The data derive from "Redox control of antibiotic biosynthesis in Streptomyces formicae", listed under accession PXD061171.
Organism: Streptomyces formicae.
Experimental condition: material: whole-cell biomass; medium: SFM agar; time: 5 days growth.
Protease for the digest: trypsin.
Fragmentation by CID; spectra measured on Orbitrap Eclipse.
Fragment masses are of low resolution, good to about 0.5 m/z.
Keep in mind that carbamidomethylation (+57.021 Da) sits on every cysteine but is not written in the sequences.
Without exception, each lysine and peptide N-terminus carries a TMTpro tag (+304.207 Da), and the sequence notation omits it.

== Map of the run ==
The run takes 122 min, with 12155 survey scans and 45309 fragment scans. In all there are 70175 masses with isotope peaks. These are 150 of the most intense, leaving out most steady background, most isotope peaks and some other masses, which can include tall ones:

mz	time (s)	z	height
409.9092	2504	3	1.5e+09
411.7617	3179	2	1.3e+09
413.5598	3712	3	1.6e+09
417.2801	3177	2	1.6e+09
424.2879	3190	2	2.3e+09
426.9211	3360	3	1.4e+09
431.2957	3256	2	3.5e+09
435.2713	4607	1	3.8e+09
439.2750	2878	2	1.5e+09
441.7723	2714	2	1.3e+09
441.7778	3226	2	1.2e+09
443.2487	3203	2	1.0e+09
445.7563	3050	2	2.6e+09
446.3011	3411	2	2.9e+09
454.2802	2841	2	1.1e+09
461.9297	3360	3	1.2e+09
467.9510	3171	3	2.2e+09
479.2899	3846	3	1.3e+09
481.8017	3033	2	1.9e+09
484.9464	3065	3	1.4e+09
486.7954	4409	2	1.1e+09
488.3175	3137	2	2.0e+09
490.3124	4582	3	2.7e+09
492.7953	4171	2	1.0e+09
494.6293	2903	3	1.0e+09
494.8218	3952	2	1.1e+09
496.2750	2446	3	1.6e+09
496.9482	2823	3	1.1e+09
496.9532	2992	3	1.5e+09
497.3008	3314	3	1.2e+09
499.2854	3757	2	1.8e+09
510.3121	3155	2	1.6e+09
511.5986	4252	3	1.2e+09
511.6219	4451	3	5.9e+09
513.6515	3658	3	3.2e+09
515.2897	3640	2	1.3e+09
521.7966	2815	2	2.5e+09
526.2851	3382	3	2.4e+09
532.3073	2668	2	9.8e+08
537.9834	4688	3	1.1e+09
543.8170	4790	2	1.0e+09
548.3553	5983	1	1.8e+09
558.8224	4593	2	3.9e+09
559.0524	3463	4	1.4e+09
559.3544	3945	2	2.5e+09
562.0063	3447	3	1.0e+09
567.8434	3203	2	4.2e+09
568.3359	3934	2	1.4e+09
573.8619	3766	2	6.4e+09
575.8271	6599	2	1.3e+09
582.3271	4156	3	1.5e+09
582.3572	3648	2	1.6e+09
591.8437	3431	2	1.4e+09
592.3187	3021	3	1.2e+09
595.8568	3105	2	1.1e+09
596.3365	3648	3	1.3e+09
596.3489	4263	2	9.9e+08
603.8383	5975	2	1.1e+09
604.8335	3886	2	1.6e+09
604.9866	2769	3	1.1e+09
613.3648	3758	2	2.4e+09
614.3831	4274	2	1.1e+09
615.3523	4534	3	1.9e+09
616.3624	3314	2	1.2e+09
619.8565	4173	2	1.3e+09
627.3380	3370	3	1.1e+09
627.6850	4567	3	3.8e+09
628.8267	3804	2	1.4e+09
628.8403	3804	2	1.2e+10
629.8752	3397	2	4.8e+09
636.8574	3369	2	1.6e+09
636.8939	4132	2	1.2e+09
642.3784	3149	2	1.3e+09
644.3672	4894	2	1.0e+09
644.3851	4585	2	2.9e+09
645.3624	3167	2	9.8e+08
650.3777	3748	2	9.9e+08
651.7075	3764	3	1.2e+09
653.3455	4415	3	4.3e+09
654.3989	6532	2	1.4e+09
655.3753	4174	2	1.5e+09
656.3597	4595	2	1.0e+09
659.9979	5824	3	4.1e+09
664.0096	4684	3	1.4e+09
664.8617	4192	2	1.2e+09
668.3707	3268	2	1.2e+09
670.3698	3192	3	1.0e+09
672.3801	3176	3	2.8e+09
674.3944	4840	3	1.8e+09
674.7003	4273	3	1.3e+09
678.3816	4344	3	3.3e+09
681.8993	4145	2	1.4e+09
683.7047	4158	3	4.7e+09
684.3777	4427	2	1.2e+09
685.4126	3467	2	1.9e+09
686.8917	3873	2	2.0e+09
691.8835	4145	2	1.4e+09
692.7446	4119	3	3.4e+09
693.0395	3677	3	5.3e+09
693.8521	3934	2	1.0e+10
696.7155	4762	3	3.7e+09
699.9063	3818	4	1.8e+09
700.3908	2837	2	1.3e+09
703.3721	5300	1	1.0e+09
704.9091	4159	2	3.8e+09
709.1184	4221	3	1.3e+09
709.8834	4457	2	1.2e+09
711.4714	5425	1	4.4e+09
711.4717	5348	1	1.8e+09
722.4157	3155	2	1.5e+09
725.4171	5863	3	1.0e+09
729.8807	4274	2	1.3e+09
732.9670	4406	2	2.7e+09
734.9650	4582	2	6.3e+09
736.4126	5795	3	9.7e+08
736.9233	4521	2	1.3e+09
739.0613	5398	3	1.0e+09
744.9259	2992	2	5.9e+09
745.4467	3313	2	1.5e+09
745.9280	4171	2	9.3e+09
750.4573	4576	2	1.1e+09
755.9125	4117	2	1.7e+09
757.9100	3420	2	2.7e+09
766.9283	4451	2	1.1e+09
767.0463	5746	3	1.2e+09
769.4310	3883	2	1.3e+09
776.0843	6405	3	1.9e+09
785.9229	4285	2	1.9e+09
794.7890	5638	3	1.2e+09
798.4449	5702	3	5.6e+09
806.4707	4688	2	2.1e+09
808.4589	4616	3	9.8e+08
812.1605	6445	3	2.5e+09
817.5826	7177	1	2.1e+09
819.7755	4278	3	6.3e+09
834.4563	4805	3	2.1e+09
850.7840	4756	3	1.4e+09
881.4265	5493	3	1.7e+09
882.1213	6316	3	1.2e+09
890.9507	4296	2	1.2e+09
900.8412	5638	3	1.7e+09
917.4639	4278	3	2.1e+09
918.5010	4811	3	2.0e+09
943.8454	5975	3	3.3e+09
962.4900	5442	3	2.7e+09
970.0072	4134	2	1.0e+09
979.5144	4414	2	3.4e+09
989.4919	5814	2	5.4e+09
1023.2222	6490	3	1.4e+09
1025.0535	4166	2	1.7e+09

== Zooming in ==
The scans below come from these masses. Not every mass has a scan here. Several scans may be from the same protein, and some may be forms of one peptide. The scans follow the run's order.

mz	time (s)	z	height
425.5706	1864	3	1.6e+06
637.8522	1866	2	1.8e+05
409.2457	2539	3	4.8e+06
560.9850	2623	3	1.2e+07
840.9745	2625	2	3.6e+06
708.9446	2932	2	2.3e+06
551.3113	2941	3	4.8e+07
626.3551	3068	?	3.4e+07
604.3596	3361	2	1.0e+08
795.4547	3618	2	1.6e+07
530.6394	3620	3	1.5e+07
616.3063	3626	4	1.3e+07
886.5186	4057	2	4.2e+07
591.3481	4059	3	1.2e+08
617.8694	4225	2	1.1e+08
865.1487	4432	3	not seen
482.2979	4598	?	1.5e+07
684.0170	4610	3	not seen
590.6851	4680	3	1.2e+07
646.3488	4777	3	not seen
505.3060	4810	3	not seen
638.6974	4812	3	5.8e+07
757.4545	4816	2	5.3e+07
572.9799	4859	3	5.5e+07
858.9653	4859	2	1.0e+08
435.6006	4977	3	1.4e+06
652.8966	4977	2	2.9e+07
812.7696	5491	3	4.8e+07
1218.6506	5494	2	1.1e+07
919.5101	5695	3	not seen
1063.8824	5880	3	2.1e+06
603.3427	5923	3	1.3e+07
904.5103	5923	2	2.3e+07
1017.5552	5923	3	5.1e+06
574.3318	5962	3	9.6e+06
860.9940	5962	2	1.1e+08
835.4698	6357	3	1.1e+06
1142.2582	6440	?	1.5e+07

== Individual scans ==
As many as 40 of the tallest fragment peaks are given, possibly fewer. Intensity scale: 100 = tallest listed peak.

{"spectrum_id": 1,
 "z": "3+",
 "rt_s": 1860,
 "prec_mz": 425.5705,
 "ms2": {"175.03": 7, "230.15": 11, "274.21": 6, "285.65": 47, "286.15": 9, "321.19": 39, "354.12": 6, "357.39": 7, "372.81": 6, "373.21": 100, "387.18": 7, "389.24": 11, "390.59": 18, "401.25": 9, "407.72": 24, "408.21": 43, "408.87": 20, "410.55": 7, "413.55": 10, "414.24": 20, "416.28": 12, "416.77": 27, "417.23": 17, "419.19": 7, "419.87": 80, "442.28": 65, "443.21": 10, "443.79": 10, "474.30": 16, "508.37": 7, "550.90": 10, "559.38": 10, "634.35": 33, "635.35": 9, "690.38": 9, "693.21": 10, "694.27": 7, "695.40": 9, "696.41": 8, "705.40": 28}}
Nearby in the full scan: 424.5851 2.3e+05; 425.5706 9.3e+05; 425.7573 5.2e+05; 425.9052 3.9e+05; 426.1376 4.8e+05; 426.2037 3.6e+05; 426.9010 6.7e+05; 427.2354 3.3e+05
Fragment assignments: 175.03 is y1; 274.21 is y2; 285.65 is b2++; 321.19 is b3++; 373.21 is y3; 401.25 is b4++; 414.24 is a1; 417.23 is y7++; 419.87 is prec-H2O+++; 442.28 is b1; 443.21 is b1 iso1; 474.30 is y4; 550.90 is b7++; 634.35 is y5; 635.35 is y5 iso1; 705.40 is y6
Assignment: HQACTVVR, near certain, 99%
Source protein: Corrinoid adenosyltransferase (KY5_5498c, A0A291QG72)

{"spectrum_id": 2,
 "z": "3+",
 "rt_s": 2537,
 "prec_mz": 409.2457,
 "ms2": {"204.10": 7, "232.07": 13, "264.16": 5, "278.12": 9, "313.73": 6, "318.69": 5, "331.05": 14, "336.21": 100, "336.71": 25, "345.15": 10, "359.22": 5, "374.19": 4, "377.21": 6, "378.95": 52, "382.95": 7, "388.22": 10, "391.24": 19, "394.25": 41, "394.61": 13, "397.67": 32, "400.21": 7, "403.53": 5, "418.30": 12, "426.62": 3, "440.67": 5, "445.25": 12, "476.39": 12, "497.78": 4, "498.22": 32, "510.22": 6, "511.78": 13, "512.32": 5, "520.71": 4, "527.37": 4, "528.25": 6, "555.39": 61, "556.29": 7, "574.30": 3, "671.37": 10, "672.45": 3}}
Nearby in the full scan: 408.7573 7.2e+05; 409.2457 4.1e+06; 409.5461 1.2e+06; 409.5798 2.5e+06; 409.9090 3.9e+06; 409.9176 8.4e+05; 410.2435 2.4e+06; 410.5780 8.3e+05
Fragment assignments: no assignments
Assignment: no confident match

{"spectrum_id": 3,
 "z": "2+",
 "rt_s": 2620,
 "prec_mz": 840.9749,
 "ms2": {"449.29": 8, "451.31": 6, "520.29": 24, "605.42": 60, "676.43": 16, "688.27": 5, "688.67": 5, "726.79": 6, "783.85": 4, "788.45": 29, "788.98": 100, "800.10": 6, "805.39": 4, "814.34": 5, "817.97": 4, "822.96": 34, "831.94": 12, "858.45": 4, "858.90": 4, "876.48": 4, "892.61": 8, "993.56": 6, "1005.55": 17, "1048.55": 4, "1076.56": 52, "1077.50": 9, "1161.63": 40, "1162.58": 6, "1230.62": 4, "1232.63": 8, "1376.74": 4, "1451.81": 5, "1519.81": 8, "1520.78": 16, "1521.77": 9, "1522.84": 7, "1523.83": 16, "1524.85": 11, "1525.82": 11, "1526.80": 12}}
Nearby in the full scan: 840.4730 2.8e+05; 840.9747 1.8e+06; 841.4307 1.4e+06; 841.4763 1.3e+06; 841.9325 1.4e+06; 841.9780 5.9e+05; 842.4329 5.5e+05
Fragment assignments: 449.29 is b2; 451.31 is y1; 520.29 is b3; 605.42 is y3; 676.43 is y4; 688.27 is b5; 788.45 is y5-NH3; 805.39 is y5; 831.94 is prec-H2O++; 858.45 is b7-H2O; 876.48 is b7; 892.61 is y6; 993.56 is y7; 1005.55 is b8; 1048.55 is a9; 1076.56 is b9; 1077.50 is b9 iso1; 1161.63 is y9; 1162.58 is y9 iso1; 1230.62 is b11; 1232.63 is y10
Assignment: GSAPATSEAPGK, near certain, 99%
Source protein: serine-type D-Ala-D-Ala carboxypeptidase (KY5_3489c, A0A291QAI1)

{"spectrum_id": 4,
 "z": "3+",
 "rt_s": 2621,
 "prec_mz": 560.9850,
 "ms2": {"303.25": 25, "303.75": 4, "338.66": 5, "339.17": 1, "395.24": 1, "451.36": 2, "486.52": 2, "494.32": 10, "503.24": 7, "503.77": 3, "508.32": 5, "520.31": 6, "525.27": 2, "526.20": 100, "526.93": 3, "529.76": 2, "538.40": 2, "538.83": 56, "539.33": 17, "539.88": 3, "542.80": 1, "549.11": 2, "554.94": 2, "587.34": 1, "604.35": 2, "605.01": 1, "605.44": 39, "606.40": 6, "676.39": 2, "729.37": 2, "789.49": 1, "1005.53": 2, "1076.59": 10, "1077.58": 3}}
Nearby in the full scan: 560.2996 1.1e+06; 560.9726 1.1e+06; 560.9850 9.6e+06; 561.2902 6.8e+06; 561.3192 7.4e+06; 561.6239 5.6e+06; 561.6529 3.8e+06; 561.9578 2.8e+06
Same neutral mass as scan 3, at another charge and at about the same time. The peaks in common include scan 3's b3, b8, b9, y1, y3 and y4.
Fragment assignments: 303.25 is y3++; 338.66 is y4++; 451.36 is y1; 494.32 is b8-H2O++; 503.24 is b8++; 508.32 is y2; 520.31 is b3; 538.83 is b9++; 605.44 is y3; 606.40 is y3 iso1; 676.39 is y4; 789.49 is b6; 1005.53 is b8; 1076.59 is b9; 1077.58 is b9 iso1
Assignment: GSAPATSEAPGK, near certain, 99%
Source protein: serine-type D-Ala-D-Ala carboxypeptidase (KY5_3489c, A0A291QAI1)

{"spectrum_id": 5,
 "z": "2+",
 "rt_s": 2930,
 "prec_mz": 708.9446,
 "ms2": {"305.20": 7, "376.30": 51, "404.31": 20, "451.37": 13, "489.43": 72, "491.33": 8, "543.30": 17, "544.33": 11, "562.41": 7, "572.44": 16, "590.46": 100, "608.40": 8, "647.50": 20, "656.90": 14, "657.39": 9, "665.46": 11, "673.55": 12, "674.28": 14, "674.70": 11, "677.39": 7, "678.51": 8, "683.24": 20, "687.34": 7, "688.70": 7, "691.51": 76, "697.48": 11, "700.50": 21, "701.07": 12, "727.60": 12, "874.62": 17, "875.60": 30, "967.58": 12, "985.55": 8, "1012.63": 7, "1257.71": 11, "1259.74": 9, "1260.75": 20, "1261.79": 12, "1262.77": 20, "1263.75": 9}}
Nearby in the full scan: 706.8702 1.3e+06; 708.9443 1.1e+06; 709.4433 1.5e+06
Fragment assignments: 451.37 is y1; 543.30 is b2; 874.62 is y5
Assignment: THPNLVK, toss-up, 45%; else VIRQALANAR with an M+1 precursor, long shot, 10%
More than one peptide fits the precursor and some of the fragments.
Source protein: Transcription termination/antitermination protein NusA (nusA, A0A291QH72), if the peptide is right

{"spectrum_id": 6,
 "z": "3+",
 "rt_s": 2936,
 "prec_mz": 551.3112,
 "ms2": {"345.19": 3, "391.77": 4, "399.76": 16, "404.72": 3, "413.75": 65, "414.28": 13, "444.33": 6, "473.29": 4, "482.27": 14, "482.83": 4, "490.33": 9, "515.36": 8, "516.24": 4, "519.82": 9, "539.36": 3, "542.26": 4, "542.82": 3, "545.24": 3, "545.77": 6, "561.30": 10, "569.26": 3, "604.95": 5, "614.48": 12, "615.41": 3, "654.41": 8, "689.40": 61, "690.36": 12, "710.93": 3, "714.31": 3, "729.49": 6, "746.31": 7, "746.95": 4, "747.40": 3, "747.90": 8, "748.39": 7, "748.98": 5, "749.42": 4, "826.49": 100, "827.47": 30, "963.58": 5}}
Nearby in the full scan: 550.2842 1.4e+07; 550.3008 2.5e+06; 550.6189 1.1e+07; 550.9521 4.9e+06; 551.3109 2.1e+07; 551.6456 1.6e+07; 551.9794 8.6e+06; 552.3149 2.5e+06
Fragment assignments: 413.75 is y8++ or b5++; 444.33 is y4; 482.27 is y9++; 490.33 is b2; 515.36 is y5; 519.82 is b7++; 561.30 is b3; 569.26 is b8++; 604.95 is b9++; 614.48 is y6; 615.41 is y6 iso1; 654.41 is b10++; 689.40 is b4; 690.36 is b4 iso1; 710.93 is b11++; 729.49 is y7; 826.49 is y8 or b5; 963.58 is y9
Assignment: NAAQHPDVAVIGR, near certain, 99%
Source protein: Acyl-CoA synthetase (KY5_2116, A0A291Q6R7)

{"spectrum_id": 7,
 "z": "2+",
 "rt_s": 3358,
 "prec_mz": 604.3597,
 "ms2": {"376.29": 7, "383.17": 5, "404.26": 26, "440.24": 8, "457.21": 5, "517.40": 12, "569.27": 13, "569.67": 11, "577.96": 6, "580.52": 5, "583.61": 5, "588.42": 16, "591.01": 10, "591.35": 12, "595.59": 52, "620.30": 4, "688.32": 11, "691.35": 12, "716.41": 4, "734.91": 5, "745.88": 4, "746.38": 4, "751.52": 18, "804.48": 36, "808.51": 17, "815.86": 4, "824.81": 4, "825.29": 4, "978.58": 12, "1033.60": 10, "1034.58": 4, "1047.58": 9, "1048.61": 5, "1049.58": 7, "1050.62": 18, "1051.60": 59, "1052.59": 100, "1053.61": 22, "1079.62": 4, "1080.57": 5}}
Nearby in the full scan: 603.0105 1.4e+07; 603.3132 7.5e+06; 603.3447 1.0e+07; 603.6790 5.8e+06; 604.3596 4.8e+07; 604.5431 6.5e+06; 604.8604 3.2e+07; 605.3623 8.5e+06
Fragment assignments: 376.29 is a1; 383.17 is y3-NH3; 404.26 is b1; 440.24 is y4-NH3; 457.21 is y4; 517.40 is b2; 588.42 is b3; 595.59 is prec-H2O++; 620.30 is y5; 691.35 is y6; 751.52 is b4; 804.48 is y7; 808.51 is b5; 1033.60 is b7; 1034.58 is b7 iso1
Assignment: VIAYGPQR, near certain, 99%
Source protein: Tellurium resistance protein TerD (KY5_1814, A0A291Q5E9)

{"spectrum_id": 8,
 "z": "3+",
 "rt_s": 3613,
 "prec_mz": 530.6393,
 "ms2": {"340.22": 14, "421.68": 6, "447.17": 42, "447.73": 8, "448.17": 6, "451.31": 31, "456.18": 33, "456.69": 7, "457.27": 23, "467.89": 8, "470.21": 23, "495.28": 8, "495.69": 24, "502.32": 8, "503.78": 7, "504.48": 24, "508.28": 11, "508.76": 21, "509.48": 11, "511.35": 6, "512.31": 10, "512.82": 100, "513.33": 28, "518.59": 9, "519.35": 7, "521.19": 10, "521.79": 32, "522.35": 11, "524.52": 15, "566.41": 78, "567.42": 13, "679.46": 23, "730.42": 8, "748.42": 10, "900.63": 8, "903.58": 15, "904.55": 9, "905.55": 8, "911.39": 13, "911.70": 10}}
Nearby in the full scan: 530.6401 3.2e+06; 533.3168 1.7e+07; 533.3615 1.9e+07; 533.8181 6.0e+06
Fragment assignments: 340.22 is y3++; 421.68 is y4++; 447.17 is b5-H2O++; 451.31 is y1; 456.18 is b5++; 503.78 is b6-H2O++; 512.82 is b6++; 566.41 is y2; 567.42 is y2 iso1; 679.46 is y3; 730.42 is b4-H2O; 748.42 is b4
Assignment: VEQSYIDK, near certain, 98%
Source protein: Corrinoid adenosyltransferase (KY5_5498c, A0A291QG72)

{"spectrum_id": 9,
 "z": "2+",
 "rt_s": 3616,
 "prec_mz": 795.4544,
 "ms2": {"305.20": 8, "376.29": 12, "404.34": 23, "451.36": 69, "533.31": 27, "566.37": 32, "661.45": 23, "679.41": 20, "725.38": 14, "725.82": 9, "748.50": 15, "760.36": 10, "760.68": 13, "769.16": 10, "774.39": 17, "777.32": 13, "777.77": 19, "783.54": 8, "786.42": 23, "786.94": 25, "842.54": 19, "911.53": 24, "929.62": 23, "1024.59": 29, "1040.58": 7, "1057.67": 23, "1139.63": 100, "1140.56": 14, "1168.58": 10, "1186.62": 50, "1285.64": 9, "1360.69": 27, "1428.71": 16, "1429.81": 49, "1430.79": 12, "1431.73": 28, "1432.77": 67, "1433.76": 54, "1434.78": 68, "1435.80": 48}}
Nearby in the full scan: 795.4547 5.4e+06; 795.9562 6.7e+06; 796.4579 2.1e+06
The same neutral mass as scan 8, in a different charge state and at about the same time. Recurring here: scan 8's b4, y1, y2 and y3.
Fragment assignments: 376.29 is a1; 404.34 is b1; 451.36 is y1; 533.31 is b2; 566.37 is y2; 661.45 is b3; 679.41 is y3; 748.50 is b4; 786.42 is prec-H2O++; 842.54 is y4; 911.53 is b5; 929.62 is y5; 1024.59 is b6; 1040.58 is y6-NH3; 1057.67 is y6; 1139.63 is b7; 1140.56 is b7 iso1; 1168.58 is y7-H2O; 1186.62 is y7
Assignment: VEQSYIDK, near certain, 99%
Source protein: Corrinoid adenosyltransferase (KY5_5498c, A0A291QG72)

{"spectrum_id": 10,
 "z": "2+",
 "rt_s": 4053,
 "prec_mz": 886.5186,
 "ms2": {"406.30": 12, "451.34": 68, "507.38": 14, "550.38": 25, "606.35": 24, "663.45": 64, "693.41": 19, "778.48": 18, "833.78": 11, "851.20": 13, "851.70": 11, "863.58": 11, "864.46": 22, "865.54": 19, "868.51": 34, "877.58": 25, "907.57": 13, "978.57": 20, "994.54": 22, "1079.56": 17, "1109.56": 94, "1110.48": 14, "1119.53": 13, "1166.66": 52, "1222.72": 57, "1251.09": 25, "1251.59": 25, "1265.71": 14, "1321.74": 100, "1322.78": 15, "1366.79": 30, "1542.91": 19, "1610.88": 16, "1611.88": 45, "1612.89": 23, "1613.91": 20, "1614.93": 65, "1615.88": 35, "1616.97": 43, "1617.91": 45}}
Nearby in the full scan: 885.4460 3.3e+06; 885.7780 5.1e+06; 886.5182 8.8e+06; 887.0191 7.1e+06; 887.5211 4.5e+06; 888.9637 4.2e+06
Fragment assignments: 406.30 is b1; 451.34 is y1; 507.38 is b2; 550.38 is y2; 606.35 is b3; 663.45 is y3; 693.41 is b4; 778.48 is y4; 865.54 is b6; 877.58 is prec-H2O++; 907.57 is y5; 978.57 is y6; 994.54 is b7; 1079.56 is y7; 1109.56 is b8; 1110.48 is b8 iso1; 1166.66 is y8; 1222.72 is b9; 1265.71 is y9; 1321.74 is b10; 1322.78 is b10 iso1; 1366.79 is y10
Assignment: TTVSTAEDLVK, near certain, 99%
Source protein: serine-type D-Ala-D-Ala carboxypeptidase (KY5_3489c, A0A291QAI1)

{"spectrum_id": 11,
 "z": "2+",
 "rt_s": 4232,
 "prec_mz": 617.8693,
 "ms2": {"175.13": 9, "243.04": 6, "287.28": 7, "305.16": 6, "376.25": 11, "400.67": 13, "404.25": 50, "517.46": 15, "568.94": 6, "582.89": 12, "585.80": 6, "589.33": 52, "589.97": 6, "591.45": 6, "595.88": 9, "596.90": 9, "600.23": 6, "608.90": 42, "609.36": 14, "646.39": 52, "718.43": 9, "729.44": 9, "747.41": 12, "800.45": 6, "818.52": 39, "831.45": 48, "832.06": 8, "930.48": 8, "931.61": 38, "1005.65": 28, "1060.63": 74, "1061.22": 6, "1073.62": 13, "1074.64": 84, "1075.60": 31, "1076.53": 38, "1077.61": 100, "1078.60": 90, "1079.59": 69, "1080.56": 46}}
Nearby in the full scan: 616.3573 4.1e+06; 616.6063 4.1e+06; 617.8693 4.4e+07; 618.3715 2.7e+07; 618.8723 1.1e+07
Fragment assignments: 175.13 is y1; 287.28 is y2-NH3; 376.25 is a1; 404.25 is b1; 517.46 is b2; 589.33 is y5; 608.90 is prec-H2O++; 646.39 is b3; 718.43 is y6; 729.44 is b4-H2O; 747.41 is b4; 800.45 is b5-H2O; 818.52 is b5; 831.45 is y7; 931.61 is b6; 1060.63 is b7
Assignment: VLETALER, near certain, 99%
Source protein: Sugar-binding domain-containing protein (J4032_23080, A0ABY3WT26)

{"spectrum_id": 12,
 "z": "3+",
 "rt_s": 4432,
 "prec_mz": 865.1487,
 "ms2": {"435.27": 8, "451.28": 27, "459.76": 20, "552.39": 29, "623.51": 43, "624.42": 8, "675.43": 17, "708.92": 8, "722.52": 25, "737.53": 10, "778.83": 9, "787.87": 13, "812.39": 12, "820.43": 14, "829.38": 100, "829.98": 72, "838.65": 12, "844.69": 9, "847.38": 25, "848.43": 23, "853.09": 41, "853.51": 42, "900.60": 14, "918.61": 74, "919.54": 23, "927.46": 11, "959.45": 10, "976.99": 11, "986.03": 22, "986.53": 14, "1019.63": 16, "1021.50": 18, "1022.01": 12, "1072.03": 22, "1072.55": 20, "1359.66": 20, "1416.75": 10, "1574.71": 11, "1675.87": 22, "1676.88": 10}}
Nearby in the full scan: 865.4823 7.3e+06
Fragment assignments: 451.28 is y1; 459.76 is y6++; 552.39 is y2; 623.51 is y3; 624.42 is y3 iso1; 675.43 is b4; 708.92 is b12++; 722.52 is y4; 737.53 is b13++; 778.83 is b14-H2O++; 787.87 is b14++; 829.38 is b15-H2O++; 838.65 is b15++; 900.60 is y6-H2O; 918.61 is y6; 919.54 is y6 iso1; 927.46 is b17-H2O++; 959.45 is b7; 976.99 is b18-H2O++; 986.03 is b18++; 1019.63 is y7; 1021.50 is b19++; 1072.03 is b20++; 1359.66 is b11; 1416.75 is b12; 1574.71 is b14; 1675.87 is b15; 1676.88 is b15 iso1
Assignment: GDVVGQVDDGLGGTTPVVATK, near certain, 99%
Source protein: serine-type D-Ala-D-Ala carboxypeptidase (KY5_3489c, A0A291QAI1)

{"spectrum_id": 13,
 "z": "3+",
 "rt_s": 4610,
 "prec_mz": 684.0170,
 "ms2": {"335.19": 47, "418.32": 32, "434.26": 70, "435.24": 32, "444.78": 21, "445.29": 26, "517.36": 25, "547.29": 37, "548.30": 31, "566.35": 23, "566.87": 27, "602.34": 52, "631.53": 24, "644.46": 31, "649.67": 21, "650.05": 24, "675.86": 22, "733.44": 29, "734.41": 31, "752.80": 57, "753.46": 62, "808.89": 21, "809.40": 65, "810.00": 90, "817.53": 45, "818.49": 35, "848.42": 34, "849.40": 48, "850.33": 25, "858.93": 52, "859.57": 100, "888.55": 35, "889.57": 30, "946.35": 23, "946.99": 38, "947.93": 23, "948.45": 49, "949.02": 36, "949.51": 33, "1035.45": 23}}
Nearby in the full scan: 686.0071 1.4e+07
Fragment assignments: 335.19 is y2; 418.32 is b1; 434.26 is y3; 444.78 is b6++; 517.36 is b2; 547.29 is y4; 566.35 is b8++; 631.53 is b4; 733.44 is y6; 752.80 is b12++; 809.40 is b13++; 817.53 is b5; 848.42 is y7; 858.93 is b14++; 888.55 is b6
Assignment: IVGGWAQDADGEIVCR, near certain, 99%
Source protein: Winged helix DNA-binding domain-containing protein (KY5_0531, A0A291Q1F3)

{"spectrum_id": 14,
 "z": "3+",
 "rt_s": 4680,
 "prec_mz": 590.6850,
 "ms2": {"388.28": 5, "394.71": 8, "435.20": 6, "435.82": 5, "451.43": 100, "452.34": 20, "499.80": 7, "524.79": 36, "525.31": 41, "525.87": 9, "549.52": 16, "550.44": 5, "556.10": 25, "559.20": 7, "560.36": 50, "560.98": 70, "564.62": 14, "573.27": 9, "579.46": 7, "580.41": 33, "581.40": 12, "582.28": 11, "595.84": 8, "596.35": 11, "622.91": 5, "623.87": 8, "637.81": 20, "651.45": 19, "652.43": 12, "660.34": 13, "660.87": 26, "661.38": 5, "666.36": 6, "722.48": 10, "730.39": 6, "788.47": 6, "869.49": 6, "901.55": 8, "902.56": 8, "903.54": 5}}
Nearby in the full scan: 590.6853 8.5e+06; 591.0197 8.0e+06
Fragment assignments: 394.71 is b6++; 451.43 is y1 or b7++; 525.31 is b8++; 560.36 is b9++; 580.41 is y2; 581.40 is y2 iso1; 595.84 is b10++; 651.45 is y3; 660.34 is b11++; 722.48 is y4; 788.47 is b6; 869.49 is y5; 901.55 is b7
Assignment: AAGGNILFAAEK, near certain, 99%
Source protein: serine-type D-Ala-D-Ala carboxypeptidase (KY5_3489c, A0A291QAI1)

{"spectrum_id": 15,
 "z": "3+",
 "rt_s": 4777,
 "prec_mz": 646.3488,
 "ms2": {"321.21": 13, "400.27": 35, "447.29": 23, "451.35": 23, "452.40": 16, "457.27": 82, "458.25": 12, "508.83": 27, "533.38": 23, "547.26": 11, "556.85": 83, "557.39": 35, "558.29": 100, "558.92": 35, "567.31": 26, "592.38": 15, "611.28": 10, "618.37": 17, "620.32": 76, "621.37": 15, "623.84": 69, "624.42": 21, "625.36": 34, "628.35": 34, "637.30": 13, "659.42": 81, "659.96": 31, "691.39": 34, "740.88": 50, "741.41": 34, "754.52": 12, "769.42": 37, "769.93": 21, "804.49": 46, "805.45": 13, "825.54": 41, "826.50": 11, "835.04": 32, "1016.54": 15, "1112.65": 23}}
Compared with scan 7, this peptide measures about 729.32 Da heavier. Recurring here: scan 7's y4, y5, y6 and y7.
Fragment assignments: 400.27 is y3; 457.27 is y4; 458.25 is y4 iso1; 508.83 is b7-H2O++; 533.38 is b2; 558.29 is b8-H2O++; 567.31 is b8++; 620.32 is y5; 621.37 is y5 iso1; 623.84 is b9++; 659.42 is b10++; 691.39 is y6; 740.88 is b11++; 769.42 is b12++; 804.49 is y7; 805.45 is y7 iso1; 1016.54 is b7-H2O
Assignment: DIDLDASVIAYGPQR, near certain, 99%
Source protein: Tellurium resistance protein TerD (KY5_1814, A0A291Q5E9)

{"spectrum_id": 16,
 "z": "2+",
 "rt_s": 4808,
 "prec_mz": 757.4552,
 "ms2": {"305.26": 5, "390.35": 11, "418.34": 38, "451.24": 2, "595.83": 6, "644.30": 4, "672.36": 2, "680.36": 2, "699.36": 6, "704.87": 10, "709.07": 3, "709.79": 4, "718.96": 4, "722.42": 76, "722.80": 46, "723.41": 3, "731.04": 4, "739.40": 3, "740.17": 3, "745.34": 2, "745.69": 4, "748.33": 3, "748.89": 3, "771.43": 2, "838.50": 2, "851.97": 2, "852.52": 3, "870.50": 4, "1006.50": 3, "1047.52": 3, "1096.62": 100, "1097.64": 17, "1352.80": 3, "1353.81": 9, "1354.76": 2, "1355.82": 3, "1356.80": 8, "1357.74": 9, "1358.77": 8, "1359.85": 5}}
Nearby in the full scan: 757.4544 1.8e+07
Fragment assignments: 390.35 is a1; 418.34 is b1; 644.30 is b3; 672.36 is y7; 771.43 is y8; 852.52 is y9-H2O; 870.50 is y9; 1096.62 is y11
Assignment: IPEVVAIAGGQR, very likely, 90%
Source protein: Sugar-binding domain-containing protein (J4032_23080, A0ABY3WT26)

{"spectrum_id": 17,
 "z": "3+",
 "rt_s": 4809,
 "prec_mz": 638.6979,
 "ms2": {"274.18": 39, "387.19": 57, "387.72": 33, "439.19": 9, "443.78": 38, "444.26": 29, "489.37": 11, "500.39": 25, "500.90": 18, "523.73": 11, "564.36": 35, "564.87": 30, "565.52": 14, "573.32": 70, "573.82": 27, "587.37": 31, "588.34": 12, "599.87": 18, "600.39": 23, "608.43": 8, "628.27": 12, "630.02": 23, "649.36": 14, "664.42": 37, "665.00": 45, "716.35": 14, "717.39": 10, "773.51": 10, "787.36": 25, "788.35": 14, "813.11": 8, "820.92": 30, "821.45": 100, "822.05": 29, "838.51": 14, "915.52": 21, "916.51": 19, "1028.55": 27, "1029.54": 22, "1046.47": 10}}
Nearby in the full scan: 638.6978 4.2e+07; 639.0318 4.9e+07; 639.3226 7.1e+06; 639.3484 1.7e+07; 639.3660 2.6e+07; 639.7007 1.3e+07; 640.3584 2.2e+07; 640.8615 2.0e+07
Fragment assignments: 274.18 is y2; 387.19 is b4++; 443.78 is b5++; 489.37 is b2; 500.39 is b6++; 564.36 is b7++; 587.37 is y5; 588.34 is y5 iso1; 599.87 is b8++; 608.43 is a3; 664.42 is b9++; 716.35 is y6; 773.51 is b4; 787.36 is y7; 788.35 is y7 iso1; 821.45 is b12++; 915.52 is y8; 1028.55 is y9; 1029.54 is y9 iso1
Assignment: IAFHILQAEPTDVR, near certain, 99%
Source protein: Recombination protein RecR (recR, A0A291QCF3)

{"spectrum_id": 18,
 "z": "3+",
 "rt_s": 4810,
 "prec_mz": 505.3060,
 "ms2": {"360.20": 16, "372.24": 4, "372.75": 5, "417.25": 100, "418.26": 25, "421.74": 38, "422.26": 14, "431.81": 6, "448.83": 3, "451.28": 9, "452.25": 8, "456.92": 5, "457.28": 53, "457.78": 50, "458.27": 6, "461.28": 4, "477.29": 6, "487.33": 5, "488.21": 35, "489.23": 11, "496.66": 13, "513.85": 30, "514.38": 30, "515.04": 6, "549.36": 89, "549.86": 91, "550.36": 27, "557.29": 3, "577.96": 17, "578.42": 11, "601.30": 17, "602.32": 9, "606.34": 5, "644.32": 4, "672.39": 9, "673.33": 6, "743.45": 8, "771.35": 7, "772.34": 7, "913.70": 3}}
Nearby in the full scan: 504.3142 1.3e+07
Same neutral mass as scan 16, in a different charge state and at about the same time. Recurring here: scan 16's b3, y7 and y8.
Fragment assignments: 360.20 is y3; 417.25 is y4; 421.74 is b5++; 457.28 is b6++; 487.33 is a2; 488.21 is y5; 489.23 is y5 iso1; 513.85 is b7++; 577.96 is b9++; 601.30 is y6; 602.32 is y6 iso1; 606.34 is b10++; 644.32 is b3; 672.39 is y7; 743.45 is b4; 771.35 is y8
Assignment: IPEVVAIAGGQR, near certain, 99%
Source protein: Sugar-binding domain-containing protein (J4032_23080, A0ABY3WT26)

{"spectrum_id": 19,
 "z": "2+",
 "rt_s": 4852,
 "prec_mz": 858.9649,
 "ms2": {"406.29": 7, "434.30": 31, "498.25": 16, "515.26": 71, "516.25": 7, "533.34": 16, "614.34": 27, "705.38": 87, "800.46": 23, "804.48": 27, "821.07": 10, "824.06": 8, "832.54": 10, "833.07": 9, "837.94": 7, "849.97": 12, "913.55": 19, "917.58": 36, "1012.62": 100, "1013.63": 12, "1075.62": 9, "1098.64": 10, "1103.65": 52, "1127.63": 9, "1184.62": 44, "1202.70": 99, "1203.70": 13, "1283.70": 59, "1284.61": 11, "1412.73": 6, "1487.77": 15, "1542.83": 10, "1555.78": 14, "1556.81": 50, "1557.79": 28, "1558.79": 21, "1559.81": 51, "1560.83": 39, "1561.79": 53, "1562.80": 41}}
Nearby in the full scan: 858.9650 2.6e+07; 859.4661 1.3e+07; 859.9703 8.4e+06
Fragment assignments: 406.29 is a1; 434.30 is b1; 498.25 is y5-NH3; 515.26 is y5; 516.25 is y5 iso1; 533.34 is b2; 614.34 is y6; 705.38 is b4; 800.46 is y7; 804.48 is b5; 849.97 is prec-H2O++; 913.55 is y8; 917.58 is b6; 1012.62 is y9; 1013.63 is y9 iso1; 1075.62 is a7; 1103.65 is b7; 1127.63 is y10; 1184.62 is y11; 1202.70 is b8; 1203.70 is b8 iso1; 1283.70 is y12; 1284.61 is y12 iso1; 1542.83 is b12
Assignment: EVGDVLWVPGGER, near certain, 99%
Source protein: Corrinoid adenosyltransferase (KY5_5498c, A0A291QG72)

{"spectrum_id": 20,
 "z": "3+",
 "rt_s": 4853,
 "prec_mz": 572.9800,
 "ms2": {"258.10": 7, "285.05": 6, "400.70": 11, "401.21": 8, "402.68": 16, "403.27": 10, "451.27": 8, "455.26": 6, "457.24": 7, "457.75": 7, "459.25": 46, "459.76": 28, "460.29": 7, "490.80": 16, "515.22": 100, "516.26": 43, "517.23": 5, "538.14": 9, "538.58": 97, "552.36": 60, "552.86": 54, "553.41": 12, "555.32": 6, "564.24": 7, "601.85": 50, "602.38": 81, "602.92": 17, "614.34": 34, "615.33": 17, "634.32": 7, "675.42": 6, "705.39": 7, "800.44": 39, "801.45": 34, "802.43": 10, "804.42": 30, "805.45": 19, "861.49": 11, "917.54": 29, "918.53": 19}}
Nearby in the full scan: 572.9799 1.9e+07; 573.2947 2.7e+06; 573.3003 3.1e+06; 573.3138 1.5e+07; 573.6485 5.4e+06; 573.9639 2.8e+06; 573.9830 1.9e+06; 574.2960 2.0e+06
The same neutral mass as scan 19, at another charge and at about the same time. Recurring here: that scan's b4, b5, b6, y5, y6 and y7.
Fragment assignments: 258.10 is y5++; 400.70 is y7++; 457.75 is y8++; 459.25 is b6++; 515.22 is y5; 516.26 is y5 iso1; 552.36 is b7++; 555.32 is y10-H2O++; 564.24 is y10++; 601.85 is b8++; 614.34 is y6; 615.33 is y6 iso1; 705.39 is b4; 800.44 is y7; 804.42 is b5; 805.45 is b5 iso1; 917.54 is b6; 918.53 is b6 iso1
Assignment: EVGDVLWVPGGER, near certain, 99%
Source protein: Corrinoid adenosyltransferase (KY5_5498c, A0A291QG72)

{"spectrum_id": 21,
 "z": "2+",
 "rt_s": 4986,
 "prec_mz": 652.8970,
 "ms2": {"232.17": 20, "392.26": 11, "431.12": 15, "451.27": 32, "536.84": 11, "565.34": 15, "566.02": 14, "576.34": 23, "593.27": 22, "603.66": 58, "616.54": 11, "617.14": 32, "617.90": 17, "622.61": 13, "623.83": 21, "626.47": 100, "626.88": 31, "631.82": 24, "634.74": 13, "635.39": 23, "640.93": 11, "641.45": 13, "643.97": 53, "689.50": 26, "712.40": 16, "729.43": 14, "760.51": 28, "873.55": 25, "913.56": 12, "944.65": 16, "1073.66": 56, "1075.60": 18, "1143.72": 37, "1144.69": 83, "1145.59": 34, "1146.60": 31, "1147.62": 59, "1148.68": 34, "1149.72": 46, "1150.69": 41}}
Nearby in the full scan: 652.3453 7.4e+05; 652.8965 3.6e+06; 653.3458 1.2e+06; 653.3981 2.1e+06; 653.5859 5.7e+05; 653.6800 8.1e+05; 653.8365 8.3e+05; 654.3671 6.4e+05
Fragment assignments: 232.17 is y2; 392.26 is b1; 576.34 is b3; 616.54 is y6; 643.97 is prec-H2O++; 689.50 is b4; 712.40 is y7-NH3; 729.43 is y7; 760.51 is b5; 873.55 is b6; 913.56 is y9; 944.65 is b7; 1073.66 is b8
Assignment: SALLALAEGR, near certain, 99%
Source protein: SseB protein N-terminal domain-containing protein (KY5_1399c, A0A291Q4J0)

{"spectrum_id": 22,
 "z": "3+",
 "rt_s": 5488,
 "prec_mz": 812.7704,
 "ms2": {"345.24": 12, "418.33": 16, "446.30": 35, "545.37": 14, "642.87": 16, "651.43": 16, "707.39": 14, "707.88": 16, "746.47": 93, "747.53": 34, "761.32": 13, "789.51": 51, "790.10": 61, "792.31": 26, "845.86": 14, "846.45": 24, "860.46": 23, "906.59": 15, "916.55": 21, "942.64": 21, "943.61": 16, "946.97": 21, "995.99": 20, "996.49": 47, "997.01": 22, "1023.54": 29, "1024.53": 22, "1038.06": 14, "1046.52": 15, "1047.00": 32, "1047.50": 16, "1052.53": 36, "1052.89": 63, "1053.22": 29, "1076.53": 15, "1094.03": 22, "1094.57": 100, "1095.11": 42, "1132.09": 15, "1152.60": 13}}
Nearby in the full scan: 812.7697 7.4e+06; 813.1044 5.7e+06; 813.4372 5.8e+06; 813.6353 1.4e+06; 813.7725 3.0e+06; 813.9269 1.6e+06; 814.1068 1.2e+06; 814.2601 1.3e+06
Fragment assignments: 345.24 is y3; 418.33 is b1; 446.30 is y4; 545.37 is y5; 642.87 is b11++; 707.88 is b12++; 746.47 is b5; 747.53 is b5 iso1; 789.51 is y7; 845.86 is y16++; 860.46 is y8; 942.64 is b7; 943.61 is b7 iso1; 946.97 is b16++; 996.49 is b17++; 1023.54 is y9; 1024.53 is y9 iso1; 1047.00 is b18++; 1132.09 is b20++; 1152.60 is y10
Assignment: LASGLPVGGDLEYADEVTLGR, near certain, 99%
Source protein: Recombination protein RecR (recR, A0A291QCF3)

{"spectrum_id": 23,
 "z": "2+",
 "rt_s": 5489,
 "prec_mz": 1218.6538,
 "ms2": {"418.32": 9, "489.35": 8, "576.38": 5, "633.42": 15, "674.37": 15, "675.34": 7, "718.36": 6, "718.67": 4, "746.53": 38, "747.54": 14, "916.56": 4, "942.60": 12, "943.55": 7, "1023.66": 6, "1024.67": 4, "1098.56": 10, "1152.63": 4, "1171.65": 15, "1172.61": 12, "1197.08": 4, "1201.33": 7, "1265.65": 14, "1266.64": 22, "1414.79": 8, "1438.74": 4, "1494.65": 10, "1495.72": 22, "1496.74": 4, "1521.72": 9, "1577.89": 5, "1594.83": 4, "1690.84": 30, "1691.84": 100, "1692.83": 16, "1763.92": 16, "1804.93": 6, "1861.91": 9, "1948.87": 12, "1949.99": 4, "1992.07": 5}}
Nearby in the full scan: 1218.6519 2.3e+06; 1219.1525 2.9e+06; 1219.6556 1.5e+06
The same neutral mass as scan 22, in a different charge state and at about the same time. Recurring here: scan 22's b1, b5, b7, y9 and y10.
Fragment assignments: 418.32 is b1; 489.35 is b2; 576.38 is b3; 633.42 is b4; 674.37 is y6; 675.34 is y6 iso1; 718.36 is a5; 746.53 is b5; 747.54 is b5 iso1; 942.60 is b7; 943.55 is b7 iso1; 1023.66 is y9; 1024.67 is y9 iso1; 1152.63 is y10; 1171.65 is b10; 1172.61 is b10 iso1; 1265.65 is y11; 1266.64 is b11-H2O; 1494.65 is y14; 1690.84 is y16
Assignment: LASGLPVGGDLEYADEVTLGR, near certain, 99%
Source protein: Recombination protein RecR (recR, A0A291QCF3)

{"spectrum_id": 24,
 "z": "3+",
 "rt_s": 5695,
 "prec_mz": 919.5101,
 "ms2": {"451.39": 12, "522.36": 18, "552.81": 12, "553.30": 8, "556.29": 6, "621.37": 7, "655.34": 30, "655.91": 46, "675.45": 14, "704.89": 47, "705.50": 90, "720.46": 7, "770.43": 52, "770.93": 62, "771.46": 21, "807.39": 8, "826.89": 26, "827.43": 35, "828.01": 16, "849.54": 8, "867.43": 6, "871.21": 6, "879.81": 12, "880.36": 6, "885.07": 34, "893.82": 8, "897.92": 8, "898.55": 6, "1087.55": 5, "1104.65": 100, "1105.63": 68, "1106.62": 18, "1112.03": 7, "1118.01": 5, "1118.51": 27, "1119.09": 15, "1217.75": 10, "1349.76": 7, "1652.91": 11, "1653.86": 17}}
Fragment assignments: 451.39 is y1; 522.36 is y2; 552.81 is y8++; 621.37 is y3; 655.34 is b9++; 704.89 is b10++; 770.43 is b11++; 827.43 is b12++; 849.54 is y5; 880.36 is y14++; 898.55 is a5; 1087.55 is y8-NH3; 1104.65 is y8; 1105.63 is y8 iso1; 1118.51 is b18++; 1217.75 is y9; 1652.91 is b12
Assignment: LSEYEALQAVMLPSANNVAK, very likely, 90%
Source protein: serine-type D-Ala-D-Ala carboxypeptidase (KY5_3489c, A0A291QAI1)

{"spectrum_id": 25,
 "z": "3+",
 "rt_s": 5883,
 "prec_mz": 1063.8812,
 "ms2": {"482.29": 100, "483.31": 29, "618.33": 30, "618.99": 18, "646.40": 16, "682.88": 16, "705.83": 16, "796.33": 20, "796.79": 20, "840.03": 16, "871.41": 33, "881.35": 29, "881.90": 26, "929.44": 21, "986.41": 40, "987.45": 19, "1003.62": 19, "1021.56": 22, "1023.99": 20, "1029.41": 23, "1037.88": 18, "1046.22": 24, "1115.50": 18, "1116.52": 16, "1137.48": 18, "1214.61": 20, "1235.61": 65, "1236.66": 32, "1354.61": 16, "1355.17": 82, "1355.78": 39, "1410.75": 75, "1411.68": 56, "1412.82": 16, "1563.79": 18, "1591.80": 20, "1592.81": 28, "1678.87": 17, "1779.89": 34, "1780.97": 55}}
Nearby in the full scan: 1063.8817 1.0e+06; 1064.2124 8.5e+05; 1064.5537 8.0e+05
Fragment assignments: 482.29 is y4; 483.31 is y4 iso1; 618.33 is a3; 646.40 is b3; 705.83 is y12++; 840.03 is b13++; 871.41 is y7; 881.35 is b14-H2O++; 986.41 is y8; 987.45 is y8 iso1; 1003.62 is b6-H2O; 1021.56 is b6; 1037.88 is b17++; 1115.50 is y9; 1116.52 is y9 iso1; 1214.61 is y10; 1235.61 is b8; 1236.66 is b8 iso1; 1354.61 is b22++; 1410.75 is y12; 1411.68 is y12 iso1; 1563.79 is a12; 1591.80 is b12; 1678.87 is b13; 1779.89 is b14
Assignment: VQNDLFDVGADLSTPVVEDPEYPPLR, very likely, 90%
Source protein: Corrinoid adenosyltransferase (KY5_5498c, A0A291QG72)

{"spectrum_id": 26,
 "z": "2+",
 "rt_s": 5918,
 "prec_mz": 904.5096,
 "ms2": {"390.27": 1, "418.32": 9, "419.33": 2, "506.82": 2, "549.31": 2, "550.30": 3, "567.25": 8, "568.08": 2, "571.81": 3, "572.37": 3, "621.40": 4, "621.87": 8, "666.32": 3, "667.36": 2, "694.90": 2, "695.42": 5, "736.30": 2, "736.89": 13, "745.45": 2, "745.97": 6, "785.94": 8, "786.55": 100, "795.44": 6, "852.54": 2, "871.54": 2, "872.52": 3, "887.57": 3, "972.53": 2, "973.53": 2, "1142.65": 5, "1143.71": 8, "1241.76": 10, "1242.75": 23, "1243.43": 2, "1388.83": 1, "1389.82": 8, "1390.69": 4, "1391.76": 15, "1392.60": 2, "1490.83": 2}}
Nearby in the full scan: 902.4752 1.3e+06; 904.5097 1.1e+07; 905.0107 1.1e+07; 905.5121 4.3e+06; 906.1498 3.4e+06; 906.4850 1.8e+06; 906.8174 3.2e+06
Fragment assignments: 390.27 is a1; 418.32 is b1; 419.33 is b1 iso1; 550.30 is y5-NH3; 567.25 is y5; 568.08 is y5 iso1; 666.32 is y6; 871.54 is b5; 972.53 is b6; 1142.65 is b8; 1241.76 is b9; 1388.83 is b10
Assignment: IPQEVTGLVFTVNS, very likely, 90%
Source protein: Tellurium resistance protein TerD (KY5_1814, A0A291Q5E9)

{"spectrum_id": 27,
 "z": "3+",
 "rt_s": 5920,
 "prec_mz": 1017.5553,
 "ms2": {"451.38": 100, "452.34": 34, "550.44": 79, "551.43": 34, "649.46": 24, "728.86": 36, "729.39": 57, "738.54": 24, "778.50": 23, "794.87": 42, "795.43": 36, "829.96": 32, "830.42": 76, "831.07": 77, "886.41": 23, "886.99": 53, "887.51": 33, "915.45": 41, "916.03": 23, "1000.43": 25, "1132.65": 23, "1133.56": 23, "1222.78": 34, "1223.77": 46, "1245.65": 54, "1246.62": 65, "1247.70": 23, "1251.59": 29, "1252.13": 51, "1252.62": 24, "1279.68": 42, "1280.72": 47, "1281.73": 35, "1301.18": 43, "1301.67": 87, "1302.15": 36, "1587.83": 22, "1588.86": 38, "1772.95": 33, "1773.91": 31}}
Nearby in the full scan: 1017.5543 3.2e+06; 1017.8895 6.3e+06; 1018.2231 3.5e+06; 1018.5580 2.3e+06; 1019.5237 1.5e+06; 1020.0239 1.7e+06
Fragment assignments: 451.38 is y1; 452.34 is y1 iso1; 550.44 is y2; 551.43 is y2 iso1; 649.46 is y3; 728.86 is b13-H2O++; 778.50 is y4; 794.87 is b14++; 830.42 is b15++; 886.41 is b16++; 915.45 is b17++; 1132.65 is b9; 1222.78 is y8; 1245.65 is b10; 1251.59 is b23++; 1279.68 is y9; 1280.72 is y23++; 1587.83 is b14
Assignment: ADANEANAAIGTAIALGSLDEEVVK, very likely, 90%
Source protein: Corrinoid adenosyltransferase (KY5_5498c, A0A291QG72)

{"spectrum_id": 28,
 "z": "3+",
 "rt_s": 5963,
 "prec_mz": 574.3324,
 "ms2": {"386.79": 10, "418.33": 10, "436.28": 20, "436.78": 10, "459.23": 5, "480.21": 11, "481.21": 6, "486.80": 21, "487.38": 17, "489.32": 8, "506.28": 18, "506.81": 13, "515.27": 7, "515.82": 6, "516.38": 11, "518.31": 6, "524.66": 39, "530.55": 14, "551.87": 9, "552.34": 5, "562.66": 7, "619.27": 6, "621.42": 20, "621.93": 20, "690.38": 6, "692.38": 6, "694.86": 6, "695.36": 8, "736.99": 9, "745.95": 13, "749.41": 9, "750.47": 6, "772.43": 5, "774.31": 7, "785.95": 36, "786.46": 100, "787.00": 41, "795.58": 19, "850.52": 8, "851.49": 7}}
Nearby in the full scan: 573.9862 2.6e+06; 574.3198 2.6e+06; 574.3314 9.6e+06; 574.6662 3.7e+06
Fragment assignments: 418.33 is b1; 480.21 is y4; 486.80 is b6++; 506.28 is b7-H2O++; 621.42 is b9++; 692.38 is y6; 695.36 is b10++; 749.41 is y7; 772.43 is b4; 785.95 is b12-H2O++; 850.52 is y8
Assignment: IPQEVTGLVFTVN, very likely, 90%
Source protein: Tellurium resistance protein TerD (KY5_1814, A0A291Q5E9)

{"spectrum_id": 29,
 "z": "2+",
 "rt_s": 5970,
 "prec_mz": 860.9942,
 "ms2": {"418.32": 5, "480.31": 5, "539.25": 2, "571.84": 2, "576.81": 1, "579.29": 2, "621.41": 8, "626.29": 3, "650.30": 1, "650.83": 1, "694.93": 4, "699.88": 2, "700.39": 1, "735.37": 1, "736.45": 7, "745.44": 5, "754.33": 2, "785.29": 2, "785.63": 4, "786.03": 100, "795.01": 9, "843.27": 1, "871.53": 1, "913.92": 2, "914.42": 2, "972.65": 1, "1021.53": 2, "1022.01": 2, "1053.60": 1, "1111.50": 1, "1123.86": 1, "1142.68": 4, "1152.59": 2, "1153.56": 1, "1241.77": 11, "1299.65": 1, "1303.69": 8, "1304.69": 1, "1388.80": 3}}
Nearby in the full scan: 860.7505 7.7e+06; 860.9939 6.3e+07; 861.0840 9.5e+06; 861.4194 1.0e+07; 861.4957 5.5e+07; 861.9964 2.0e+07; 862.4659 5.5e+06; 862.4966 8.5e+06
Relative to scan 26, the neutral mass is about 87.03 Da lighter. Recurring here: scan 26's b1, b5, b8, b9 and b10. Shifted by that mass: that scan's y5 to 480.31 (y4 here), y6 to 579.29 (y5 here).
Fragment assignments: 418.32 is b1; 480.31 is y4; 579.29 is y5; 626.29 is b3-NH3; 871.53 is b5; 1142.68 is b8; 1241.77 is b9; 1303.69 is y12; 1304.69 is y12 iso1; 1388.80 is b10
Assignment: IPQEVTGLVFTVN, near certain, 99%
Source protein: Tellurium resistance protein TerD (KY5_1814, A0A291Q5E9)

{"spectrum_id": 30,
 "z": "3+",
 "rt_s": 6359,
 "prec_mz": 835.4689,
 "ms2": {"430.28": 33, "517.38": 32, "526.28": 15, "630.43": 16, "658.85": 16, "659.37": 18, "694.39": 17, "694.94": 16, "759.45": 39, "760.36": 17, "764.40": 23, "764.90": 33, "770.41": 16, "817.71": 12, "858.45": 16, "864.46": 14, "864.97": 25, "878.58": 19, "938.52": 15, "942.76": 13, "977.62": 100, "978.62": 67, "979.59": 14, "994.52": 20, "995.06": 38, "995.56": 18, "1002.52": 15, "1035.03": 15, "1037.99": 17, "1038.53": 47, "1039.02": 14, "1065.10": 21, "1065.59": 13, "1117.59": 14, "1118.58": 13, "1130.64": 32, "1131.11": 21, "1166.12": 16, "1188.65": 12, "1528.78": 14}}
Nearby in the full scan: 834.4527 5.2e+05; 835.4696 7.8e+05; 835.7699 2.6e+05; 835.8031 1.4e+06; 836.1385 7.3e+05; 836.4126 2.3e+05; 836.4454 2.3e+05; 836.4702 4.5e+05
Fragment assignments: 430.28 is y4; 517.38 is y5; 630.43 is y6; 694.39 is b10++; 759.45 is y7; 760.36 is y7 iso1; 764.90 is y15++; 858.45 is y8; 864.46 is b14-H2O++; 878.58 is b5; 977.62 is b6; 978.62 is b6 iso1; 994.52 is b16++; 1002.52 is y10; 1035.03 is y20-H2O++; 1038.53 is b17++; 1117.59 is y11; 1166.12 is b20++; 1188.65 is y12
Assignment: LFALEVPEIADGSVEISAIAR, near certain, 99%
Source protein: Transcription termination/antitermination protein NusA (nusA, A0A291QH72)

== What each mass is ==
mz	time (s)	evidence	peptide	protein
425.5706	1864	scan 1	HQACTVVR	Corrinoid adenosyltransferase (A0A291QG72)
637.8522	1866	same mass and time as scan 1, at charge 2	HQACTVVR	Corrinoid adenosyltransferase (A0A291QG72)
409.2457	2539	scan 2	unknown	-
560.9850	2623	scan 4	GSAPATSEAPGK	serine-type D-Ala-D-Ala carboxypeptidase (A0A291QAI1)
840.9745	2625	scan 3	GSAPATSEAPGK	serine-type D-Ala-D-Ala carboxypeptidase (A0A291QAI1)
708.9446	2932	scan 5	THPNLVK (only a guess)	nusA, if the peptide is right
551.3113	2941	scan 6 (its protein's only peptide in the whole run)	NAAQHPDVAVIGR	Acyl-CoA synthetase (A0A291Q6R7) (rests on one peptide)
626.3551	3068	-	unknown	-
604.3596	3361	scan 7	VIAYGPQR	Tellurium resistance protein TerD (A0A291Q5E9)
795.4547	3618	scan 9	VEQSYIDK	Corrinoid adenosyltransferase (A0A291QG72)
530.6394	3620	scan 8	VEQSYIDK	Corrinoid adenosyltransferase (A0A291QG72)
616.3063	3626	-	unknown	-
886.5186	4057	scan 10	TTVSTAEDLVK	serine-type D-Ala-D-Ala carboxypeptidase (A0A291QAI1)
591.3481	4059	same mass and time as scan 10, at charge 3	TTVSTAEDLVK	serine-type D-Ala-D-Ala carboxypeptidase (A0A291QAI1)
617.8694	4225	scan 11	VLETALER	Sugar-binding domain-containing protein (A0ABY3WT26)
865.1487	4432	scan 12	GDVVGQVDDGLGGTTPVVATK	serine-type D-Ala-D-Ala carboxypeptidase (A0A291QAI1)
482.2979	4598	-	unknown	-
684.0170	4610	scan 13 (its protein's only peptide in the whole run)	IVGGWAQDADGEIVCR	Winged helix DNA-binding domain-containing protein (A0A291Q1F3) (rests on one peptide)
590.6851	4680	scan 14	AAGGNILFAAEK	serine-type D-Ala-D-Ala carboxypeptidase (A0A291QAI1)
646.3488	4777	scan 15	DIDLDASVIAYGPQR	Tellurium resistance protein TerD (A0A291Q5E9)
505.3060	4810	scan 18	IPEVVAIAGGQR	Sugar-binding domain-containing protein (A0ABY3WT26)
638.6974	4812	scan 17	IAFHILQAEPTDVR	recR
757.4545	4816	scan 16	IPEVVAIAGGQR	Sugar-binding domain-containing protein (A0ABY3WT26)
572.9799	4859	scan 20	EVGDVLWVPGGER	Corrinoid adenosyltransferase (A0A291QG72)
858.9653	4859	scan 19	EVGDVLWVPGGER	Corrinoid adenosyltransferase (A0A291QG72)
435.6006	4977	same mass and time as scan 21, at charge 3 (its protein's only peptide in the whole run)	SALLALAEGR	SseB protein N-terminal domain-containing protein (A0A291Q4J0) (rests on one peptide)
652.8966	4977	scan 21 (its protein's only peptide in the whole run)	SALLALAEGR	SseB protein N-terminal domain-containing protein (A0A291Q4J0) (rests on one peptide)
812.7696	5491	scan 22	LASGLPVGGDLEYADEVTLGR	recR
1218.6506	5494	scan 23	LASGLPVGGDLEYADEVTLGR	recR
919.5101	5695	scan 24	LSEYEALQAVMLPSANNVAK	serine-type D-Ala-D-Ala carboxypeptidase (A0A291QAI1)
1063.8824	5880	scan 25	VQNDLFDVGADLSTPVVEDPEYPPLR	Corrinoid adenosyltransferase (A0A291QG72)
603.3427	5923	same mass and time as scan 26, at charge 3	IPQEVTGLVFTVNS	Tellurium resistance protein TerD (A0A291Q5E9)
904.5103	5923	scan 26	IPQEVTGLVFTVNS	Tellurium resistance protein TerD (A0A291Q5E9)
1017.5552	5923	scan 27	ADANEANAAIGTAIALGSLDEEVVK	Corrinoid adenosyltransferase (A0A291QG72)
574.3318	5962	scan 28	IPQEVTGLVFTVN	Tellurium resistance protein TerD (A0A291Q5E9)
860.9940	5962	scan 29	IPQEVTGLVFTVN	Tellurium resistance protein TerD (A0A291Q5E9)
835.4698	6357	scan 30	LFALEVPEIADGSVEISAIAR	nusA
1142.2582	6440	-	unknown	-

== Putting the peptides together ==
- Scans 1, 8, 9, 19, 20, 25 and 27: 5 peptides of Corrinoid adenosyltransferase (KY5_5498c, A0A291QG72). These scans cover residues 36-60, 65-98, 129-136 and 178-190 of its 190 residues.
- Scans 3, 4, 10, 12, 14 and 24: 5 peptides of serine-type D-Ala-D-Ala carboxypeptidase (KY5_3489c, A0A291QAI1). These scans cover residues 405-416, 716-735, 777-787, 836-847 and 899-919 of its 989 residues.
- Scans 7, 15, 26, 28 and 29: 4 peptides of Tellurium resistance protein TerD (KY5_1814, A0A291Q5E9). These scans cover residues 268-282 and 325-338 of its 415 residues.
- Scans 11, 16 and 18: 2 peptides of Sugar-binding domain-containing protein (J4032_23080, A0ABY3WT26). These scans cover residues 60-67 and 291-302 of its 348 residues.
- Scans 17, 22 and 23: 2 peptides of Recombination protein RecR (recR, A0A291QCF3). These scans cover residues 27-40 and 169-189 of its 199 residues.